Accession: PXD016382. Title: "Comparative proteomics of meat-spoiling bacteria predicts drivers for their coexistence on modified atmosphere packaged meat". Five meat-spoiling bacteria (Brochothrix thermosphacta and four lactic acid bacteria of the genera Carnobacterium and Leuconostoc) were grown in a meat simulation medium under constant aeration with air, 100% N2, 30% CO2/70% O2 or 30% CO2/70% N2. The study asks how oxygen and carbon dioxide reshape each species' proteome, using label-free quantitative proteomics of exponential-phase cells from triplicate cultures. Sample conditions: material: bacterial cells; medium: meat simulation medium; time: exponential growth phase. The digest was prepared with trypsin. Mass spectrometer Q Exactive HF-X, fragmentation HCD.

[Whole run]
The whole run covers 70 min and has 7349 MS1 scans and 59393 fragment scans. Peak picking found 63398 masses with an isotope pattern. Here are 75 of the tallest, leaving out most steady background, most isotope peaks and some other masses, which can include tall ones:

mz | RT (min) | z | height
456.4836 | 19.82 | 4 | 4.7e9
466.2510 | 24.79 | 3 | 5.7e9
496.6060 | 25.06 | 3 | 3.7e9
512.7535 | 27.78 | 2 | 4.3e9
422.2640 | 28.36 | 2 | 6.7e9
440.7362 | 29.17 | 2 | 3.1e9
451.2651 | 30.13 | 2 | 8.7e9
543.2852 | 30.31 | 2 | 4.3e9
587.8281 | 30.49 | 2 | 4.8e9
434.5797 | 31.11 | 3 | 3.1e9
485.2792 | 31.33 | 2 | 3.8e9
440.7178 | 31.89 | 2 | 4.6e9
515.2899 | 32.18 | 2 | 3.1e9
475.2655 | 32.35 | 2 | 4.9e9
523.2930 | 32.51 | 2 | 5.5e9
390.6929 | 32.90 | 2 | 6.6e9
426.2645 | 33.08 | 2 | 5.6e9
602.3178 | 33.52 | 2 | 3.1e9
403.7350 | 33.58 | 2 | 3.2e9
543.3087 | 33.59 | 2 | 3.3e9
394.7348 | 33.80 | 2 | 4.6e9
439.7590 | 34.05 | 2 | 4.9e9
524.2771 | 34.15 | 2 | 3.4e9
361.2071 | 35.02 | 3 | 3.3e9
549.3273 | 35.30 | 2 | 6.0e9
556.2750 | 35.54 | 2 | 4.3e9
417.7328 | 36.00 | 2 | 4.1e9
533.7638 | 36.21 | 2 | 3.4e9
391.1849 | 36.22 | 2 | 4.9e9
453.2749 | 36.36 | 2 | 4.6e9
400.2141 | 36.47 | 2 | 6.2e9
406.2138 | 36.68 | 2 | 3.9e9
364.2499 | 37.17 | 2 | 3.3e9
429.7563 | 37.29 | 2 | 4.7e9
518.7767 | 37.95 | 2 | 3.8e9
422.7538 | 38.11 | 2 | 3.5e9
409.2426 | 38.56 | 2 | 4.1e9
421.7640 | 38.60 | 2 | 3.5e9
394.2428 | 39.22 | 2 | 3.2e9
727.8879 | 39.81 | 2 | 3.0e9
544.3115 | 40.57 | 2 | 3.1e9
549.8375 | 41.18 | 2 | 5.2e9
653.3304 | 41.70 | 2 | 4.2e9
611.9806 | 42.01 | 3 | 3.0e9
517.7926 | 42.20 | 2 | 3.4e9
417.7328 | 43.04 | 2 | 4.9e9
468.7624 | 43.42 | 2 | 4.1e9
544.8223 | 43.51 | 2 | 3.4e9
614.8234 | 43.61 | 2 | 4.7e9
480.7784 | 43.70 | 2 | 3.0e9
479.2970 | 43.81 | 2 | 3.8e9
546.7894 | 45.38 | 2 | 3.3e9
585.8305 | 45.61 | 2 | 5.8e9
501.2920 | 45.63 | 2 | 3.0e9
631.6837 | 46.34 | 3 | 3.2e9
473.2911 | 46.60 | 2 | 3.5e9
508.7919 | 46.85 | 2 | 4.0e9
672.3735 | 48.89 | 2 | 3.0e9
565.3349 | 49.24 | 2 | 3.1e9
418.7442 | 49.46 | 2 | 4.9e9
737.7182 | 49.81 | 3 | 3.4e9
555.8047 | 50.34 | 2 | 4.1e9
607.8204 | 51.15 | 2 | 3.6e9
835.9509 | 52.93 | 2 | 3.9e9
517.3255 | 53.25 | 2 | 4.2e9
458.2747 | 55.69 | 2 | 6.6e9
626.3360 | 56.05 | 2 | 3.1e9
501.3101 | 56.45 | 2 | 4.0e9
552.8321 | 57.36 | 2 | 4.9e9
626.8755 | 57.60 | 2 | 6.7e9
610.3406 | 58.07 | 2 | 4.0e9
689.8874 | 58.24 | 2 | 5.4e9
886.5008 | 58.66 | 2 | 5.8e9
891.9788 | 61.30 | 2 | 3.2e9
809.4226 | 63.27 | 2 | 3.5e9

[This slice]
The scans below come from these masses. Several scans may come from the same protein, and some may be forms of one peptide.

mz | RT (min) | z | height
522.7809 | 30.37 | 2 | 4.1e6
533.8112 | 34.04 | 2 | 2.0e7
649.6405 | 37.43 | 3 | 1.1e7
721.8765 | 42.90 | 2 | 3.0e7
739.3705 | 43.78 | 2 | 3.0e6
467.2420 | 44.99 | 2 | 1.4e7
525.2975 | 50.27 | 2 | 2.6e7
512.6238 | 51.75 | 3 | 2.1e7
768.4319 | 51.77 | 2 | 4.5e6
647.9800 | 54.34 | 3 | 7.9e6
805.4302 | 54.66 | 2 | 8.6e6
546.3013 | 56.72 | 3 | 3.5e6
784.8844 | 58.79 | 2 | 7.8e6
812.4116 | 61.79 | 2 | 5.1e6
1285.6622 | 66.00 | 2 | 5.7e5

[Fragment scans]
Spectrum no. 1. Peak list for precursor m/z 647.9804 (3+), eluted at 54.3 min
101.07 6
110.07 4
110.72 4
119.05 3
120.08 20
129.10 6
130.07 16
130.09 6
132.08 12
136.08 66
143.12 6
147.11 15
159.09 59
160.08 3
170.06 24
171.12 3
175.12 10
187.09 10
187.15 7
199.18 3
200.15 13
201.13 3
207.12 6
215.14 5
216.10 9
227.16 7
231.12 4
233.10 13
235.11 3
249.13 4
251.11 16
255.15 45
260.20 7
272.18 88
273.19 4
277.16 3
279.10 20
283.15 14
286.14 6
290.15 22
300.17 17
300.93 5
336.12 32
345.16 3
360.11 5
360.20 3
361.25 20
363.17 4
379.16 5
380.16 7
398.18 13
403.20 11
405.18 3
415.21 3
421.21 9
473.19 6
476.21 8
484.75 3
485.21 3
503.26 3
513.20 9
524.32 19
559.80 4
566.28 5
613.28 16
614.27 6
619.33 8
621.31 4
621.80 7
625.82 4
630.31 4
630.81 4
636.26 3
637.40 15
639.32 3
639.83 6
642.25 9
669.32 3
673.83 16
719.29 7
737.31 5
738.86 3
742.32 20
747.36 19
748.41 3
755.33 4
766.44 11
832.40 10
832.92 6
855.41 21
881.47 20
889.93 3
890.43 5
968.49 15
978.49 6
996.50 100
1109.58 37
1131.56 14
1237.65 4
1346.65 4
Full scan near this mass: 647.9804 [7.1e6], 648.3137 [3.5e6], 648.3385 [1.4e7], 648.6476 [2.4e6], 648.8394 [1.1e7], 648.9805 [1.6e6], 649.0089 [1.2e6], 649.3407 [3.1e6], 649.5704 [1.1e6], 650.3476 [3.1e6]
Proposed peptide: YDGLFSQYLIEHADDR (99%)
Peak assignments:
| m/z | ion |
|---|---|
| 175.12 | y1 |
| 290.15 | y2 |
| 405.18 | y3 |
| 476.21 | y4 |
| 613.28 | y5 |
| 742.32 | y6 |
| 855.41 | y7 |
| 968.49 | y8 |
| 484.75 | y8(2+) |
| 1131.56 | y9 |
| 566.28 | y9(2+) |
| 630.31 | y10(2+) |
| 1346.65 | y11 |
| 673.83 | y11(2+) |
| 747.36 | y12(2+) |
| 889.93 | y15(2+) |
| 279.10 | b2 |
| 336.12 | b3 |
| 621.31 | y10-H2O(2+) |
| 621.80 | y10-NH3(2+) |
| 738.86 | y12-NH3(2+) |
| 251.11 | a2 |
| 286.14 | internal DGL |
| 345.16 | internal FSQ-H2O |
| 363.17 | internal FSQ |
| 379.16 | internal SQY |
| 101.07 | imm Q |
| 110.07 | imm H |
| 120.08 | imm F |
| 136.08 | imm Y |
| 630.81 | y10(2+) M+1 |
| 890.43 | y15(2+) M+1 |
Likely interfering peptide: WLDDELYTIK, 2+, precursor 648.34. Ions: y1 147.11, y2 260.20, b2 300.17, y3 361.25, b3 415.21, y4 524.32, y5 637.40, y6 766.44, y7 881.47, y8 996.50, y9 1109.58

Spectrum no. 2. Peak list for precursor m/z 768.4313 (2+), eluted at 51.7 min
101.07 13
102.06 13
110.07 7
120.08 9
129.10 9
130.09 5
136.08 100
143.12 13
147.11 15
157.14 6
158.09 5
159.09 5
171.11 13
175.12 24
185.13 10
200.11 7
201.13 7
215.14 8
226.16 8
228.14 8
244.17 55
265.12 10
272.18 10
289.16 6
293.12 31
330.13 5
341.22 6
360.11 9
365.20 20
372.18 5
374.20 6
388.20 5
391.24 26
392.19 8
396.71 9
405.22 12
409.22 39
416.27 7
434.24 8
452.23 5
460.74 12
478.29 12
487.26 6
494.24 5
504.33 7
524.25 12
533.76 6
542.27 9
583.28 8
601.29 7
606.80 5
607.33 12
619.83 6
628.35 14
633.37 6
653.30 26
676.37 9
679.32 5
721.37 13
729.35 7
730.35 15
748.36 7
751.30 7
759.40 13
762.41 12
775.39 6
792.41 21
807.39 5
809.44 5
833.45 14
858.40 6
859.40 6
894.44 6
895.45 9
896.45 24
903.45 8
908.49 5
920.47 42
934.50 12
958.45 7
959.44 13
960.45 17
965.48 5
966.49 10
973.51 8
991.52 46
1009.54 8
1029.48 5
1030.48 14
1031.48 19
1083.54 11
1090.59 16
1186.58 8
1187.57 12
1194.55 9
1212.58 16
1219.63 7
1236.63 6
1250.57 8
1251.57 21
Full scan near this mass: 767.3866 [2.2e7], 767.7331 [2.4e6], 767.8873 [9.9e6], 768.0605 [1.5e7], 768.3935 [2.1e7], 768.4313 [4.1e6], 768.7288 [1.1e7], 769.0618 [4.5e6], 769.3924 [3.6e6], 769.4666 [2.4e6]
Proposed peptide: AILTQLHMPDLQR (90%)
Peak assignments:
| m/z | ion |
|---|---|
| 175.12 | y1 |
| 416.27 | y3 |
| 628.35 | y5 |
| 759.40 | y6 |
| 896.45 | y7 |
| 1009.54 | y8 |
| 619.83 | y10(2+) |
| 676.37 | y11(2+) |
| 185.13 | b2 |
| 158.09 | y1-NH3 |
| 991.52 | y8-H2O |
| 157.14 | a2 |
| 101.07 | imm Q |
| 110.07 | imm H |

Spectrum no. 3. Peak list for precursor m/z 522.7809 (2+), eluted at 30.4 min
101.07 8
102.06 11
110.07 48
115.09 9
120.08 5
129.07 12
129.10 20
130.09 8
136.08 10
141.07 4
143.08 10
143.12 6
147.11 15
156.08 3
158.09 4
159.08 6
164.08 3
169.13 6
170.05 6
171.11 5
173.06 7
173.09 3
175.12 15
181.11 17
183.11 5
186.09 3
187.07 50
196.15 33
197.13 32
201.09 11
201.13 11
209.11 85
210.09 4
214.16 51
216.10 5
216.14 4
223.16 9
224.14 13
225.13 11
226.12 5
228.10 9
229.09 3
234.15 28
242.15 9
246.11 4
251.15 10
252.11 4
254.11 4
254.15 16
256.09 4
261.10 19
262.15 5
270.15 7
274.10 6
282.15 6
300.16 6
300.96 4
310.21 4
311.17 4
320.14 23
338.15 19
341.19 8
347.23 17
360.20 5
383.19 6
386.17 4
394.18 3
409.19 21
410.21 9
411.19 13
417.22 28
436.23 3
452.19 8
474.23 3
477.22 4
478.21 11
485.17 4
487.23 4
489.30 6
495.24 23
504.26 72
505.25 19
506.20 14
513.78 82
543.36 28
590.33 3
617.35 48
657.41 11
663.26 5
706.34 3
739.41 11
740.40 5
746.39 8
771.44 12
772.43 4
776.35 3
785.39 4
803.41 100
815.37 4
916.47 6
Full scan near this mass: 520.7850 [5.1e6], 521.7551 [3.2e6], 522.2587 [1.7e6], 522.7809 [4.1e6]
Proposed peptide: QIGELSGGQR (99%)
Peak assignments:
| m/z | ion |
|---|---|
| 175.12 | y1 |
| 360.20 | y3 |
| 417.22 | y4 |
| 504.26 | y5 |
| 617.35 | y6 |
| 746.39 | y7 |
| 803.41 | y8 |
| 242.15 | b2 |
| 158.09 | y1-NH3 |
| 487.23 | y5-NH3 |
| 785.39 | y8-H2O |
| 224.14 | b2-H2O |
| 225.13 | b2-NH3 |
| 282.15 | b3-NH3 |
| 410.21 | b4-H2O |
| 411.19 | b4-NH3 |
| 101.07 | a1 |
| 214.16 | a2 |
| 513.78 | prec-H2O(2+) |
| 300.16 | internal IGE |
| 102.06 | imm E |

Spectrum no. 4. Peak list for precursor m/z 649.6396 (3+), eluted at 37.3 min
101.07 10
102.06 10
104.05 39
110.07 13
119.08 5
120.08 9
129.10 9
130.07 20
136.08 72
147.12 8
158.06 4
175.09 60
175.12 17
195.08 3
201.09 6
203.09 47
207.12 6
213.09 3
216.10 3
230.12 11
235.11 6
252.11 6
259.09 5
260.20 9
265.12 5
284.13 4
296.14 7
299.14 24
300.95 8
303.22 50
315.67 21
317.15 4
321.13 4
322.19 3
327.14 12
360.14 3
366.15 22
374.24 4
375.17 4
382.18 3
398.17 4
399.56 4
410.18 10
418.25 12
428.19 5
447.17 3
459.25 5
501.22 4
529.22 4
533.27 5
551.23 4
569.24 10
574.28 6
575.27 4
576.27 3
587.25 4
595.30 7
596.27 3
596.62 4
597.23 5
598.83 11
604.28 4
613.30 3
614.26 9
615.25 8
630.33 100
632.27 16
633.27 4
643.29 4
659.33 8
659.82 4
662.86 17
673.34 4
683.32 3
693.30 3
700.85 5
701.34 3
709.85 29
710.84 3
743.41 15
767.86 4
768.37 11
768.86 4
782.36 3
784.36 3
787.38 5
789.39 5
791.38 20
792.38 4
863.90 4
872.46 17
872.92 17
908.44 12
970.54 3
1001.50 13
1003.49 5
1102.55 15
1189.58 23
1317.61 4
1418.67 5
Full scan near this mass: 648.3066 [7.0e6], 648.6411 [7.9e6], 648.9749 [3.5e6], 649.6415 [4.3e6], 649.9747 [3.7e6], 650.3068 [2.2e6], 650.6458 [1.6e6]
Proposed peptide: MAYYTQSTEEIPDDKR (99%)
Peak assignments:
| m/z | ion |
|---|---|
| 175.12 | y1 |
| 303.22 | y2 |
| 418.25 | y3 |
| 533.27 | y4 |
| 630.33 | y5 |
| 315.67 | y5(2+) |
| 743.41 | y6 |
| 872.46 | y7 |
| 1001.50 | y8 |
| 1102.55 | y9 |
| 1189.58 | y10 |
| 595.30 | y10(2+) |
| 659.33 | y11(2+) |
| 709.85 | y12(2+) |
| 791.38 | y13(2+) |
| 872.92 | y14(2+) |
| 908.44 | y15(2+) |
| 203.09 | b2 |
| 366.15 | b3 |
| 529.22 | b4 |
| 613.30 | y5-NH3 |
| 700.85 | y12-H2O(2+) |
| 701.34 | y12-NH3(2+) |
| 175.09 | a2 |
| 501.22 | a4 |
| 207.12 | internal AY-CO |
| 213.09 | internal PD |
| 216.10 | internal QS |
| 230.12 | internal TQ |
| 235.11 | internal AY |
| 259.09 | internal EE |
| 299.14 | internal YY-CO |
| 317.15 | internal TQS |
| 327.14 | internal YY |
| 398.17 | internal AYY |
| 428.19 | internal YYT |
| 101.07 | imm Q |
| 102.06 | imm E |
| 104.05 | imm M |
| 136.08 | imm Y |
Likely interfering peptide: TGHNPADFTSQNVDHFR, 3+, precursor 648.31. Ions: b3 296.14, b4 410.18, y3 459.25, y4 574.28

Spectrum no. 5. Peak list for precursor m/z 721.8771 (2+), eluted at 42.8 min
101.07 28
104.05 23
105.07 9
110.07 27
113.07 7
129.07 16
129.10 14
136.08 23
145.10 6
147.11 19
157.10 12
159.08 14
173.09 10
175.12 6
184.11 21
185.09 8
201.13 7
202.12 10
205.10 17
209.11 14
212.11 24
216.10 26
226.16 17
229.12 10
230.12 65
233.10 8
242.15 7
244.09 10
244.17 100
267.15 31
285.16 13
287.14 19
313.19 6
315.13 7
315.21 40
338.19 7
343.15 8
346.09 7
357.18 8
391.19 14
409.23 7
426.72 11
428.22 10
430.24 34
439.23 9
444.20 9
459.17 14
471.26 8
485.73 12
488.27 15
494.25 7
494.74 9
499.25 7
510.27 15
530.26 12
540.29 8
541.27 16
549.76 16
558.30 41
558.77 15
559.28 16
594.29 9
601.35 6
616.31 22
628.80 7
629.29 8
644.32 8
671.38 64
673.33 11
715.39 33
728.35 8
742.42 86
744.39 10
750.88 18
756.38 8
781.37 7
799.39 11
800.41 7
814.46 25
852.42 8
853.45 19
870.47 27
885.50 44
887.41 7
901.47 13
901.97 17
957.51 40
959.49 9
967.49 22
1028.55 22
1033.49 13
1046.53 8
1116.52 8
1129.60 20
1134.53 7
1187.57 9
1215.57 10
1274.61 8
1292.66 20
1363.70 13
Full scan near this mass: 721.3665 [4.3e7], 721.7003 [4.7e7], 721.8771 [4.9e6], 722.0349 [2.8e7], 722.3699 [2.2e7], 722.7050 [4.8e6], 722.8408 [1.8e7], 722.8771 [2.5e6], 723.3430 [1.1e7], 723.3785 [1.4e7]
Proposed peptide: LDDDVAVNLGQQR (90%)
Peak assignments:
| m/z | ion |
|---|---|
| 175.12 | y1 |
| 488.27 | y4 |
| 601.35 | y5 |
| 715.39 | y6 |
| 814.46 | y7 |
| 885.50 | y8 |
| 229.12 | b2 |
| 459.17 | b4 |
| 629.29 | b6 |
| 728.35 | b7 |
| 201.13 | a2 |
| 101.07 | imm Q |
Likely interfering peptide: AGTMTTVHAYTASQALQDAPK, 3+, precursor 721.36. Ions: b2 129.07, y1 147.11, b3 230.12, y2 244.17, y3 315.21, y4 430.24, y5 558.30, y6 671.38, y7 742.42, b8 799.39, y9 957.51, y10 1028.55, b10 1033.49, y11 1129.60, b11 1134.53, y13 1363.70

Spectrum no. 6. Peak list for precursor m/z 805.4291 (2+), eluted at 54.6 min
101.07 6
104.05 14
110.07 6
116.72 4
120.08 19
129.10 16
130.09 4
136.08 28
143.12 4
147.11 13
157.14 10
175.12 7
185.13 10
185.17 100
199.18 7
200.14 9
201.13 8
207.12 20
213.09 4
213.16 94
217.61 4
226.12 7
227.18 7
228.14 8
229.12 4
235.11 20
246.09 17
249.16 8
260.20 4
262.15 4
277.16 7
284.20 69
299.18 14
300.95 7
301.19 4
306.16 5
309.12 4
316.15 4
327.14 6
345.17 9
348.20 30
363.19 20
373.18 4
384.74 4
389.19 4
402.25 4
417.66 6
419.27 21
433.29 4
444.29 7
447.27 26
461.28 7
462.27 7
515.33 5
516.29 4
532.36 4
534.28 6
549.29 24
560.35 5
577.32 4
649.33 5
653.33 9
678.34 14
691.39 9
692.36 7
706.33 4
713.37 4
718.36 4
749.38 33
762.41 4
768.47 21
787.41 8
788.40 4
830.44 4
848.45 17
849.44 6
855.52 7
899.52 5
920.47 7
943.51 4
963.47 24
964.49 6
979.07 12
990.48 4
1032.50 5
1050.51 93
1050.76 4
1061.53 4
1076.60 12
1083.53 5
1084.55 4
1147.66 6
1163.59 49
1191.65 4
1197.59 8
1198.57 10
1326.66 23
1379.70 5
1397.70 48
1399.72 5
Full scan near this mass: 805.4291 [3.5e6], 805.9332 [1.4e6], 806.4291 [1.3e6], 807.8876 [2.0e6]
Proposed peptide: VIAYLSDVAESVTDK (99%)
Peak assignments:
| m/z | ion |
|---|---|
| 147.11 | y1 |
| 363.19 | y3 |
| 462.27 | y4 |
| 549.29 | y5 |
| 678.34 | y6 |
| 749.38 | y7 |
| 848.45 | y8 |
| 963.47 | y9 |
| 1050.51 | y10 |
| 1163.59 | y11 |
| 1326.66 | y12 |
| 1397.70 | y13 |
| 213.16 | b2 |
| 284.20 | b3 |
| 447.27 | b4 |
| 560.35 | b5 |
| 762.41 | b7 |
| 129.10 | y1-H2O |
| 130.09 | y1-NH3 |
| 830.44 | y8-H2O |
| 1032.50 | y10-H2O |
| 185.17 | a2 |
| 419.27 | a4 |
| 157.14 | internal IA-CO |
| 185.13 | internal IA |
| 201.13 | internal LS |
| 249.16 | internal YL-CO |
| 277.16 | internal YL |
| 316.15 | internal LSD |
| 348.20 | internal IAY |
| 461.28 | internal IAYL |
| 136.08 | imm Y |

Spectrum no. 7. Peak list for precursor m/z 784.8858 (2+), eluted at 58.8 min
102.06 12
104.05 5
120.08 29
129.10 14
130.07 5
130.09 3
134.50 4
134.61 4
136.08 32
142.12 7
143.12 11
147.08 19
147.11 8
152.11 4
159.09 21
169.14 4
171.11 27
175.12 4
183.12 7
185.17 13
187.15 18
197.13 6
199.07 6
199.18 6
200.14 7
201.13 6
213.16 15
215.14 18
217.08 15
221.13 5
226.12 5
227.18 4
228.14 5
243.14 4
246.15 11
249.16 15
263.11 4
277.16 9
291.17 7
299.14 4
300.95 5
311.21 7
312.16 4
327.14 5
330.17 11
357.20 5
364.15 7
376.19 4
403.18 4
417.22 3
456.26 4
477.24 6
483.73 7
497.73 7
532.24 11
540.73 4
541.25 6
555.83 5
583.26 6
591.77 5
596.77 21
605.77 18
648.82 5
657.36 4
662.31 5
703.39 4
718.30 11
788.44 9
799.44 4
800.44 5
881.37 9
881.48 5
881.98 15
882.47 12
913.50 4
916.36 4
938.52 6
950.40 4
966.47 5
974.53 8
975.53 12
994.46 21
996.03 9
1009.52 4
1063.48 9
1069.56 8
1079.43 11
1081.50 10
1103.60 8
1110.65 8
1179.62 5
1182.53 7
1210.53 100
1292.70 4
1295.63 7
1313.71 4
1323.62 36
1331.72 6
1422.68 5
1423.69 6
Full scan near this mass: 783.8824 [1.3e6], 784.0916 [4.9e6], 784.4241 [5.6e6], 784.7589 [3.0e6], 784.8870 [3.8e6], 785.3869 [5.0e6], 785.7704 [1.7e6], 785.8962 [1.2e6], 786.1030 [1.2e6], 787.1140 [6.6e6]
Proposed peptide: MDRWEYLSEIVAG (99%)
Peak assignments:
| m/z | ion |
|---|---|
| 147.08 | y2 |
| 246.15 | y3 |
| 403.18 | b3 |
| 718.30 | b5 |
| 881.37 | b6 |
| 994.46 | b7 |
| 497.73 | b7(2+) |
| 1081.50 | b8 |
| 541.25 | b8(2+) |
| 1210.53 | b9 |
| 605.77 | b9(2+) |
| 1323.62 | b10 |
| 662.31 | b10(2+) |
| 1422.68 | b11 |
| 228.14 | y3-H2O |
| 1063.48 | b8-H2O |
| 532.24 | b8-H2O(2+) |
| 596.77 | b9-H2O(2+) |
| 1182.53 | a9 |
| 1295.63 | a10 |
| 312.16 | internal LSE-H2O |
| 330.17 | internal LSE |
| 102.06 | imm E |
| 104.05 | imm M |
| 136.08 | imm Y |
| 159.09 | imm W |
| 1423.69 | b11 M+1 |

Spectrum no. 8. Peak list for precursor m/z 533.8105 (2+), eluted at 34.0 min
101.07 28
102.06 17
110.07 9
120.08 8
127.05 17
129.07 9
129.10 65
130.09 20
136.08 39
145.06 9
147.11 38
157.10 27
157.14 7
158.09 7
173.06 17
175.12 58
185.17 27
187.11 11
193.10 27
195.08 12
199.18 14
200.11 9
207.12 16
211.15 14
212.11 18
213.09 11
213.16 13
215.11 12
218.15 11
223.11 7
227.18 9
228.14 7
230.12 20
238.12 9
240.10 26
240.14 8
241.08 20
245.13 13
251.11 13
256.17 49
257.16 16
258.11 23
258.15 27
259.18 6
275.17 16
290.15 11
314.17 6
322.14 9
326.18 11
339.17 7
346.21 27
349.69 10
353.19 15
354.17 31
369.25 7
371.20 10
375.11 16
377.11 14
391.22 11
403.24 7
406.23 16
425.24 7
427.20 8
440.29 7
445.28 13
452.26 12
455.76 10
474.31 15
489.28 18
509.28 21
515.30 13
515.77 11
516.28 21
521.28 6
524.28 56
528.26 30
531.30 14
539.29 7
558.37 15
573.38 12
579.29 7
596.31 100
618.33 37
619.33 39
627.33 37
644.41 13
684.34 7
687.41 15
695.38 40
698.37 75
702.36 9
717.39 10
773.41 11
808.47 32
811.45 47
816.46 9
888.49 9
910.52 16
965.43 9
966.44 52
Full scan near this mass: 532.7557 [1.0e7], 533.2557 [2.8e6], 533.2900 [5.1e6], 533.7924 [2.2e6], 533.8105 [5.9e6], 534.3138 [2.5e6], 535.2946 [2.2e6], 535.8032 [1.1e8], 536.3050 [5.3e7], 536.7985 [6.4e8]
Proposed peptide: GVVLAVTHDR (99%)
Peak assignments:
| m/z | ion |
|---|---|
| 175.12 | y1 |
| 290.15 | y2 |
| 528.26 | y4 |
| 627.33 | y5 |
| 314.17 | y5(2+) |
| 698.37 | y6 |
| 349.69 | y6(2+) |
| 811.45 | y7 |
| 406.23 | y7(2+) |
| 910.52 | y8 |
| 455.76 | y8(2+) |
| 157.10 | b2 |
| 256.17 | b3 |
| 369.25 | b4 |
| 440.29 | b5 |
| 158.09 | y1-NH3 |
| 129.10 | a2 |
| 110.07 | imm H |
Likely interfering peptide: QELVSYAQK, 2+, precursor 533.29. Ions: y1 147.11, b2 258.11, y2 275.17, y3 346.21, b3 371.20, y4 509.28, y5 596.31, y6 695.38, y7 808.47

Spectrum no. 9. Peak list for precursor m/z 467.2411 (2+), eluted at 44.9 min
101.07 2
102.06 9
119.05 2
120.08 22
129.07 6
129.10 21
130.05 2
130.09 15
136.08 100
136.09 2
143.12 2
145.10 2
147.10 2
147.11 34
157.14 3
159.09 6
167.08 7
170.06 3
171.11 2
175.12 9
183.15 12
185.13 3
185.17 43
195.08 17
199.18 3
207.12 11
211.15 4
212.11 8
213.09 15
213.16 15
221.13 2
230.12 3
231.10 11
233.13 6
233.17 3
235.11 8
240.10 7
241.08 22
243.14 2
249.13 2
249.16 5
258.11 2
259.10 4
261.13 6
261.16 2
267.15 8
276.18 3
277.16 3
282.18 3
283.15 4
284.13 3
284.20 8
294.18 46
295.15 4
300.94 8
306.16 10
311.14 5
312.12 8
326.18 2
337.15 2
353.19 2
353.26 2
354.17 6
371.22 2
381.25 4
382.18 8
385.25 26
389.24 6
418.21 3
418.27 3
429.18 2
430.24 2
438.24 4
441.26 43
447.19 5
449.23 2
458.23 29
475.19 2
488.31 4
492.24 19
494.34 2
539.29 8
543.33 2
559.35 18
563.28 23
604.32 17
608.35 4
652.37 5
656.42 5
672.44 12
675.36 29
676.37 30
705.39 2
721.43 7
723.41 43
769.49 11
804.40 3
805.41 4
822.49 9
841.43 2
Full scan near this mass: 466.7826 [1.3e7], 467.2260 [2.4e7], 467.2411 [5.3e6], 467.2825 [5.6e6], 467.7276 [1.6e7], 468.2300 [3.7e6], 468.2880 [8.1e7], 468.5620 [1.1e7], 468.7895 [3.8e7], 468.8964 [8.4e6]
Proposed peptide: QELAWMR (99%)
Peak assignments:
| m/z | ion |
|---|---|
| 175.12 | y1 |
| 306.16 | y2 |
| 492.24 | y3 |
| 563.28 | y4 |
| 676.37 | y5 |
| 805.41 | y6 |
| 258.11 | b2 |
| 240.10 | b2-H2O |
| 241.08 | b2-NH3 |
| 353.19 | b3-H2O |
| 354.17 | b3-NH3 |
| 101.07 | a1 |
| 230.12 | a2 |
| 458.23 | prec-H2O(2+) |
| 102.06 | imm E |
| 159.09 | imm W |

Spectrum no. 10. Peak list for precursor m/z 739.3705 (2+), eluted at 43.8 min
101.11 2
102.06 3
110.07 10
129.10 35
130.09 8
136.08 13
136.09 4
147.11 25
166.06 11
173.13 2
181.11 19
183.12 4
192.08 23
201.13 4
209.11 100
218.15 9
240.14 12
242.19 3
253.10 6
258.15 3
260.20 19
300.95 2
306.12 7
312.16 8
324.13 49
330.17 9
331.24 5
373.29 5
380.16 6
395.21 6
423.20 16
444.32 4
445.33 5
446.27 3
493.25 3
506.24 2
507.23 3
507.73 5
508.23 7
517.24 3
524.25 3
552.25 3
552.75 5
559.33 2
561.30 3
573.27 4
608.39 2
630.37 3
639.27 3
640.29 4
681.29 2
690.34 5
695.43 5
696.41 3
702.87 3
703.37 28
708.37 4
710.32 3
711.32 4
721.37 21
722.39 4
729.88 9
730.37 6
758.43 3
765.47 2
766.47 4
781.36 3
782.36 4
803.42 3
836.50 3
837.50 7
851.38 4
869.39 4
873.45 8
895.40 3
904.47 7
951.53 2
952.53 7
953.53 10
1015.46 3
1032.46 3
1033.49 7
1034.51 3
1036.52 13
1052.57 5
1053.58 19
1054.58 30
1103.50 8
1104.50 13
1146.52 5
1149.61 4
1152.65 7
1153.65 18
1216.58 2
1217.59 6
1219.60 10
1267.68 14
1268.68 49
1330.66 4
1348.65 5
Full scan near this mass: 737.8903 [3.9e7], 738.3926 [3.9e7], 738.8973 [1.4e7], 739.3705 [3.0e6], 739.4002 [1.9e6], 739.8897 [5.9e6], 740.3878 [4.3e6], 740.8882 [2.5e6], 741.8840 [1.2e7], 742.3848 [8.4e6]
Proposed peptide: KEWETIEDDIAK via the M+1 peak (90%)
Peak assignments:
| m/z | ion |
|---|---|
| 147.11 | y1 |
| 218.15 | y2 |
| 331.24 | y3 |
| 446.27 | y4 |
| 561.30 | y5 |
| 690.34 | y6 |
| 803.42 | y7 |
| 904.47 | y8 |
| 1219.60 | y10 |
| 1348.65 | y11 |
| 258.15 | b2 |
| 573.27 | b4 |
| 1146.52 | b9 |
| 129.10 | y1-H2O |
| 130.09 | y1-NH3 |
| 201.13 | y2-NH3 |
| 240.14 | b2-H2O |
| 507.73 | b8-NH3(2+) |
| 101.11 | a1 |
| 102.06 | imm E |
| 508.23 | b8-NH3(2+) M+1 |

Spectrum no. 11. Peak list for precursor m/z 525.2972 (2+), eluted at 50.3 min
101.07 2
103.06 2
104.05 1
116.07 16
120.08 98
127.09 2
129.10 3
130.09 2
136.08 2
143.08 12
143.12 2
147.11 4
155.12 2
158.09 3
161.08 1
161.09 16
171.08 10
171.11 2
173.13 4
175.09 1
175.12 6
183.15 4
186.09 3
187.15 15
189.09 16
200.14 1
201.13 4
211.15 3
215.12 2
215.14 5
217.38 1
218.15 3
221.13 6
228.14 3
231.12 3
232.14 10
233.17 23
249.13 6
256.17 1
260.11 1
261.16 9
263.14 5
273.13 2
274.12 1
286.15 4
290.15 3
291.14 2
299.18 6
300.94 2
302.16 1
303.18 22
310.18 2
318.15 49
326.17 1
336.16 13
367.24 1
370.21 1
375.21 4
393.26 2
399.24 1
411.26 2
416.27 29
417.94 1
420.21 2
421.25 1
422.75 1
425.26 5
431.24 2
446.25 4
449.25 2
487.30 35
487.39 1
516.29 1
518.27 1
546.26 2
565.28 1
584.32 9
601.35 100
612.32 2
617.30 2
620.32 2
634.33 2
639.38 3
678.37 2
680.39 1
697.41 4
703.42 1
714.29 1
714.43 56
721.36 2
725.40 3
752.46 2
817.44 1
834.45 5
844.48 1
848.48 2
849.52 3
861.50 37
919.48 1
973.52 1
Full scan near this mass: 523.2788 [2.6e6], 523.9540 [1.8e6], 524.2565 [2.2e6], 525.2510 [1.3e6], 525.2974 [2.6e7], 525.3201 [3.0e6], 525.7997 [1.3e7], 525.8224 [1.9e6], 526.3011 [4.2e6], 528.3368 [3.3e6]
Proposed peptide: STFLNAIAGR (99%)
Peak assignments:
| m/z | ion |
|---|---|
| 175.12 | y1 |
| 232.14 | y2 |
| 303.18 | y3 |
| 416.27 | y4 |
| 487.30 | y5 |
| 601.35 | y6 |
| 714.43 | y7 |
| 861.50 | y8 |
| 189.09 | b2 |
| 336.16 | b3 |
| 449.25 | b4 |
| 634.33 | b6 |
| 158.09 | y1-NH3 |
| 215.12 | y2-NH3 |
| 286.15 | y3-NH3 |
| 399.24 | y4-NH3 |
| 584.32 | y6-NH3 |
| 697.41 | y7-NH3 |
| 844.48 | y8-NH3 |
| 422.75 | y8-NH3(2+) |
| 171.08 | b2-H2O |
| 318.15 | b3-H2O |
| 546.26 | b5-NH3 |
| 617.30 | b6-NH3 |
| 161.09 | a2 |
| 421.25 | a4 |
| 516.29 | prec-H2O(2+) |
| 186.09 | internal NA |
| 200.14 | internal LN-CO |
| 221.13 | internal TF-CO |
| 228.14 | internal LN |
| 231.12 | internal TF-H2O |
| 233.17 | internal FL-CO |
| 249.13 | internal TF |
| 256.17 | internal AIA |
| 261.16 | internal FL |
| 299.18 | internal LNA |
| 375.21 | internal FLN |
| 446.25 | internal FLNA |
| 120.08 | imm F |

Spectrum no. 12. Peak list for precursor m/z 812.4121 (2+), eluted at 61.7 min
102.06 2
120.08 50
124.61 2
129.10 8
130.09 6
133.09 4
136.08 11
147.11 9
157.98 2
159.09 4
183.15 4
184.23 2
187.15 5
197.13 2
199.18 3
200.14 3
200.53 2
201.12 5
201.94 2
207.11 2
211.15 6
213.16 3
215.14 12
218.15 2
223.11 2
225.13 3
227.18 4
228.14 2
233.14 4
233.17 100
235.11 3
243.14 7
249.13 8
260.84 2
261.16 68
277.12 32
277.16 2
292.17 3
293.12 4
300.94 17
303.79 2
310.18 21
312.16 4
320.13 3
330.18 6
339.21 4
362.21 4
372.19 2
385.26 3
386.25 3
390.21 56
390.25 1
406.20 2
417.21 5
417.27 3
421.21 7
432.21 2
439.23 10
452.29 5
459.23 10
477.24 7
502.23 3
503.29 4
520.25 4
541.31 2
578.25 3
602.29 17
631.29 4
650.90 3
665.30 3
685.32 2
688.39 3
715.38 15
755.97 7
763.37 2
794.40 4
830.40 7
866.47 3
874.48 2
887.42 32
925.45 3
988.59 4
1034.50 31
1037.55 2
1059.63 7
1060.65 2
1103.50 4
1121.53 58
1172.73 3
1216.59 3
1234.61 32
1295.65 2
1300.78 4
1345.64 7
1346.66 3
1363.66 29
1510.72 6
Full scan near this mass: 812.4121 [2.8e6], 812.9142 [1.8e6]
Proposed peptide: IFELSFGDLYEYK (99%)
Peak assignments:
| m/z | ion |
|---|---|
| 147.11 | y1 |
| 310.18 | y2 |
| 439.23 | y3 |
| 602.29 | y4 |
| 715.38 | y5 |
| 830.40 | y6 |
| 887.42 | y7 |
| 1034.50 | y8 |
| 1121.53 | y9 |
| 1234.61 | y10 |
| 1363.66 | y11 |
| 1510.72 | y12 |
| 261.16 | b2 |
| 390.21 | b3 |
| 503.29 | b4 |
| 129.10 | y1-H2O |
| 130.09 | y1-NH3 |
| 292.17 | y2-H2O |
| 421.21 | y3-H2O |
| 1345.64 | y11-H2O |
| 372.19 | b3-H2O |
| 233.17 | a2 |
| 362.21 | a3 |
| 201.12 | internal LS |
| 207.11 | internal SF-CO |
| 215.14 | internal EL-CO |
| 225.13 | internal EL-H2O |
| 235.11 | internal SF |
| 243.14 | internal EL |
| 249.13 | internal FE-CO |
| 277.12 | internal FE |
| 277.16 | internal LY |
| 293.12 | internal YE |
| 320.13 | internal FGD |
| 406.20 | internal LYE |
| 477.24 | internal FELS |
| 102.06 | imm E |
| 120.08 | imm F |
| 136.08 | imm Y |

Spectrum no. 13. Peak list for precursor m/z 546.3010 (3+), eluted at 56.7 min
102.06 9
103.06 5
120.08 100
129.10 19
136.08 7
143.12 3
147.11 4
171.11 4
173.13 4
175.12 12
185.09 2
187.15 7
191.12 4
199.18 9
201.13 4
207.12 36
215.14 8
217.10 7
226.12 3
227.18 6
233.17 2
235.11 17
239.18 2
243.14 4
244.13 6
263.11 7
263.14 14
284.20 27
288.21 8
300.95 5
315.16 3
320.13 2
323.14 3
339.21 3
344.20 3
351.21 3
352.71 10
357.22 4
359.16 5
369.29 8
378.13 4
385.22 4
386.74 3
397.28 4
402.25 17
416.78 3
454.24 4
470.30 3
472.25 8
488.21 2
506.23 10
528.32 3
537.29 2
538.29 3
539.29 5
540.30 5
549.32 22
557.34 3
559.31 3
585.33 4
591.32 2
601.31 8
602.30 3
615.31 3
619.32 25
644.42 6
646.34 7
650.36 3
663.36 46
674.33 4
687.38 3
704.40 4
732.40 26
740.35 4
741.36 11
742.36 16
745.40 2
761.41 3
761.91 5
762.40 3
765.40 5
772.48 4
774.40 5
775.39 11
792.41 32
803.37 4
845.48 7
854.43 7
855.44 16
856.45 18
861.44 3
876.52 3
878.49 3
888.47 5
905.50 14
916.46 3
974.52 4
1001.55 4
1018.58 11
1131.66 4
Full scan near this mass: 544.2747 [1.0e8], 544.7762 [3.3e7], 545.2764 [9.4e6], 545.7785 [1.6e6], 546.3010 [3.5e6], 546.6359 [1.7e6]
Proposed peptide: FDDKIILENFNLR (99%)
Peak assignments:
| m/z | ion |
|---|---|
| 175.12 | y1 |
| 288.21 | y2 |
| 402.25 | y3 |
| 549.32 | y4 |
| 663.36 | y5 |
| 792.41 | y6 |
| 905.50 | y7 |
| 1018.58 | y8 |
| 1131.66 | y9 |
| 263.11 | b2 |
| 378.13 | b3 |
| 506.23 | b4 |
| 619.32 | b5 |
| 732.40 | b6 |
| 845.48 | b7 |
| 974.52 | b8 |
| 385.22 | y3-NH3 |
| 646.34 | y5-NH3 |
| 774.40 | y6-H2O |
| 775.39 | y6-NH3 |
| 888.47 | y7-NH3 |
| 1001.55 | y8-NH3 |
| 488.21 | b4-H2O |
| 601.31 | b5-H2O |
| 235.11 | a2 |
| 591.32 | a5 |
| 704.40 | a6 |
| 540.30 | prec-H2O(3+) |
| 199.18 | internal II-CO |
| 215.14 | internal LE-CO |
| 227.18 | internal II |
| 243.14 | internal LE |
| 244.13 | internal DK |
| 357.22 | internal DKI |
| 359.16 | internal DDK |
| 470.30 | internal DKII |
| 472.25 | internal DDKI |
| 102.06 | imm E |
| 120.08 | imm F |

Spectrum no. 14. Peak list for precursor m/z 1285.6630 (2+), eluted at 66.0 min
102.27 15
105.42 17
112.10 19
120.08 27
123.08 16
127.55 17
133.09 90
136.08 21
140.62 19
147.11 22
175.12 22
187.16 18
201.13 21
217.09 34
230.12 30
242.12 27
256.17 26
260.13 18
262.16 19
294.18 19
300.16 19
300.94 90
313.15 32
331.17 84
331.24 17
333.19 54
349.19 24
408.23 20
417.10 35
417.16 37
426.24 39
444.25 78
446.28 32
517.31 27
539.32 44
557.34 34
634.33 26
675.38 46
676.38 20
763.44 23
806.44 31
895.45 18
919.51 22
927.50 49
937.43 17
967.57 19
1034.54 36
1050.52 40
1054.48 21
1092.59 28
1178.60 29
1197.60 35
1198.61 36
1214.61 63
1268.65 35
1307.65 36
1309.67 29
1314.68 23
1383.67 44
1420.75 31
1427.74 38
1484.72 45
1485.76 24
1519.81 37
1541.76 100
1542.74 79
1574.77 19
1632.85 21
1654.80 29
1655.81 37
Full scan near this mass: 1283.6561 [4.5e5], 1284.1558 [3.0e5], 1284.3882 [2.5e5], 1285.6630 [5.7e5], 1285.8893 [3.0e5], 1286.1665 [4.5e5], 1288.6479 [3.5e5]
Proposed peptide: unidentified

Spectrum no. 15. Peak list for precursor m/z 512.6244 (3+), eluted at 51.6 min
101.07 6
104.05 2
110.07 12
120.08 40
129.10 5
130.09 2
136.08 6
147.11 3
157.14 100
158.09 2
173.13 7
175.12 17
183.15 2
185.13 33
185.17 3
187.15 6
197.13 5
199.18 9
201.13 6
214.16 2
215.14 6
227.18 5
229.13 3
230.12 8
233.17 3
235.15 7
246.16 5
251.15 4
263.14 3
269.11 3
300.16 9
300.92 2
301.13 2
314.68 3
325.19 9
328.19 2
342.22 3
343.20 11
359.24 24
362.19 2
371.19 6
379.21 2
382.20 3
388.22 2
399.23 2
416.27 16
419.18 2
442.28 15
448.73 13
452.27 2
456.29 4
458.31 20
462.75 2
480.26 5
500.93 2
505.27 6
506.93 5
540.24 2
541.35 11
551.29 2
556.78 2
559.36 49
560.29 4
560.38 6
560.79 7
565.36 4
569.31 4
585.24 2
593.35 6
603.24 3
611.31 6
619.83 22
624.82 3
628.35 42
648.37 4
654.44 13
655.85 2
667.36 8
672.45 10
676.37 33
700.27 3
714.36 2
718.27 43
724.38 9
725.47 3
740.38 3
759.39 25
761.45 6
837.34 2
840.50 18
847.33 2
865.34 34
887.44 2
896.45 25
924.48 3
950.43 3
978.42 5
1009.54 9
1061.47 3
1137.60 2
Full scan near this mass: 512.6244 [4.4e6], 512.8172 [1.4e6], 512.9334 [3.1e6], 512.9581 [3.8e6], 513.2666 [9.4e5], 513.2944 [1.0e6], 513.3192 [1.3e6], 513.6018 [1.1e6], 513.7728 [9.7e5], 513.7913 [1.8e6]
The same neutral mass as scan 2, at another charge and at about the same time. The peaks in common include scan 2's y1, y3, y5, y6, y7, y8, y10(2+) and y11(2+).
Proposed peptide: AILTQLHMPDLQR (99%)
Peak assignments:
| m/z | ion |
|---|---|
| 175.12 | y1 |
| 416.27 | y3 |
| 628.35 | y5 |
| 314.68 | y5(2+) |
| 759.39 | y6 |
| 896.45 | y7 |
| 448.73 | y7(2+) |
| 1009.54 | y8 |
| 505.27 | y8(2+) |
| 1137.60 | y9 |
| 569.31 | y9(2+) |
| 619.83 | y10(2+) |
| 676.37 | y11(2+) |
| 185.13 | b2 |
| 158.09 | y1-NH3 |
| 371.19 | y6-H2O(2+) |
| 560.29 | y9-H2O(2+) |
| 667.36 | y11-H2O(2+) |
| 157.14 | a2 |
| 187.15 | internal LT-CO |
| 197.13 | internal LT-H2O |
| 199.18 | internal IL-CO |
| 215.14 | internal LT |
| 227.18 | internal IL |
| 230.12 | internal TQ |
| 251.15 | internal LH |
| 325.19 | internal LTQ-H2O |
| 343.20 | internal LTQ |
| 379.21 | internal QLH |
| 382.20 | internal LHM |
| 480.26 | internal TQLH |
| 101.07 | imm Q |
| 104.05 | imm M |
| 110.07 | imm H |
Likely interfering peptide: ERSDDDFLTVIAR, 3+, precursor 512.93. Ions: y2 246.16, y3 359.24, y4 458.31, y5 559.36, b5 603.24, y6 672.45, b6 718.27, b7 865.34

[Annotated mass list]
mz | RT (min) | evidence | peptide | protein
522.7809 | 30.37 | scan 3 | QIGELSGGQR | COG0488: ATPase components of ABC transporters with duplicated ATPase domains (A0ABM9V0R3)
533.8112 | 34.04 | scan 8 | GVVLAVTHDR | COG0488: ATPase components of ABC transporters with duplicated ATPase domains (A0ABM9V0R3)
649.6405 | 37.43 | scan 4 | MAYYTQSTEEIPDDKR | COG0488: ATPase components of ABC transporters with duplicated ATPase domains (A0ABM9V0R3)
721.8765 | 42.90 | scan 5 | LDDDVAVNLGQQR | COG0488: ATPase components of ABC transporters with duplicated ATPase domains (A0ABM9V0R3)
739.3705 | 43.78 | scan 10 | KEWETIEDDIAK via the M+1 peak | COG0488: ATPase components of ABC transporters with duplicated ATPase domains (A0ABM9V0R3)
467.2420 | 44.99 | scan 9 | QELAWMR | COG0488: ATPase components of ABC transporters with duplicated ATPase domains (A0ABM9V0R3)
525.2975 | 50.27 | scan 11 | STFLNAIAGR | COG0488: ATPase components of ABC transporters with duplicated ATPase domains (A0ABM9V0R3)
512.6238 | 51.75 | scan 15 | AILTQLHMPDLQR | COG0488: ATPase components of ABC transporters with duplicated ATPase domains (A0ABM9V0R3)
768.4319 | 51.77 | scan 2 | AILTQLHMPDLQR | COG0488: ATPase components of ABC transporters with duplicated ATPase domains (A0ABM9V0R3)
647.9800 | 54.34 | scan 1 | YDGLFSQYLIEHADDR | COG0488: ATPase components of ABC transporters with duplicated ATPase domains (A0ABM9V0R3)
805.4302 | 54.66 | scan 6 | VIAYLSDVAESVTDK | COG0488: ATPase components of ABC transporters with duplicated ATPase domains (A0ABM9V0R3)
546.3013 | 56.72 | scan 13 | FDDKIILENFNLR | COG0488: ATPase components of ABC transporters with duplicated ATPase domains (A0ABM9V0R3)
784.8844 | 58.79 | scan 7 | MDRWEYLSEIVAG | COG0488: ATPase components of ABC transporters with duplicated ATPase domains (A0ABM9V0R3)
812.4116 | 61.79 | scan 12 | IFELSFGDLYEYK | COG0488: ATPase components of ABC transporters with duplicated ATPase domains (A0ABM9V0R3)
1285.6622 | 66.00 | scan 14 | unknown | -

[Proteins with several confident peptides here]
- Scans 1, 2, 3, 4, 5, 6, 7, 8, 9, 10, 11, 12, 13 and 15: 13 peptides of COG0488: ATPase components of ABC transporters with duplicated ATPase domains (C122C_0627, A0ABM9V0R3). These scans cover residues 142-164, 206-215, 225-237, 267-273, 302-314, 329-341, 359-368, 384-414, 520-535, 563-574 and 614-626 of its 626 residues.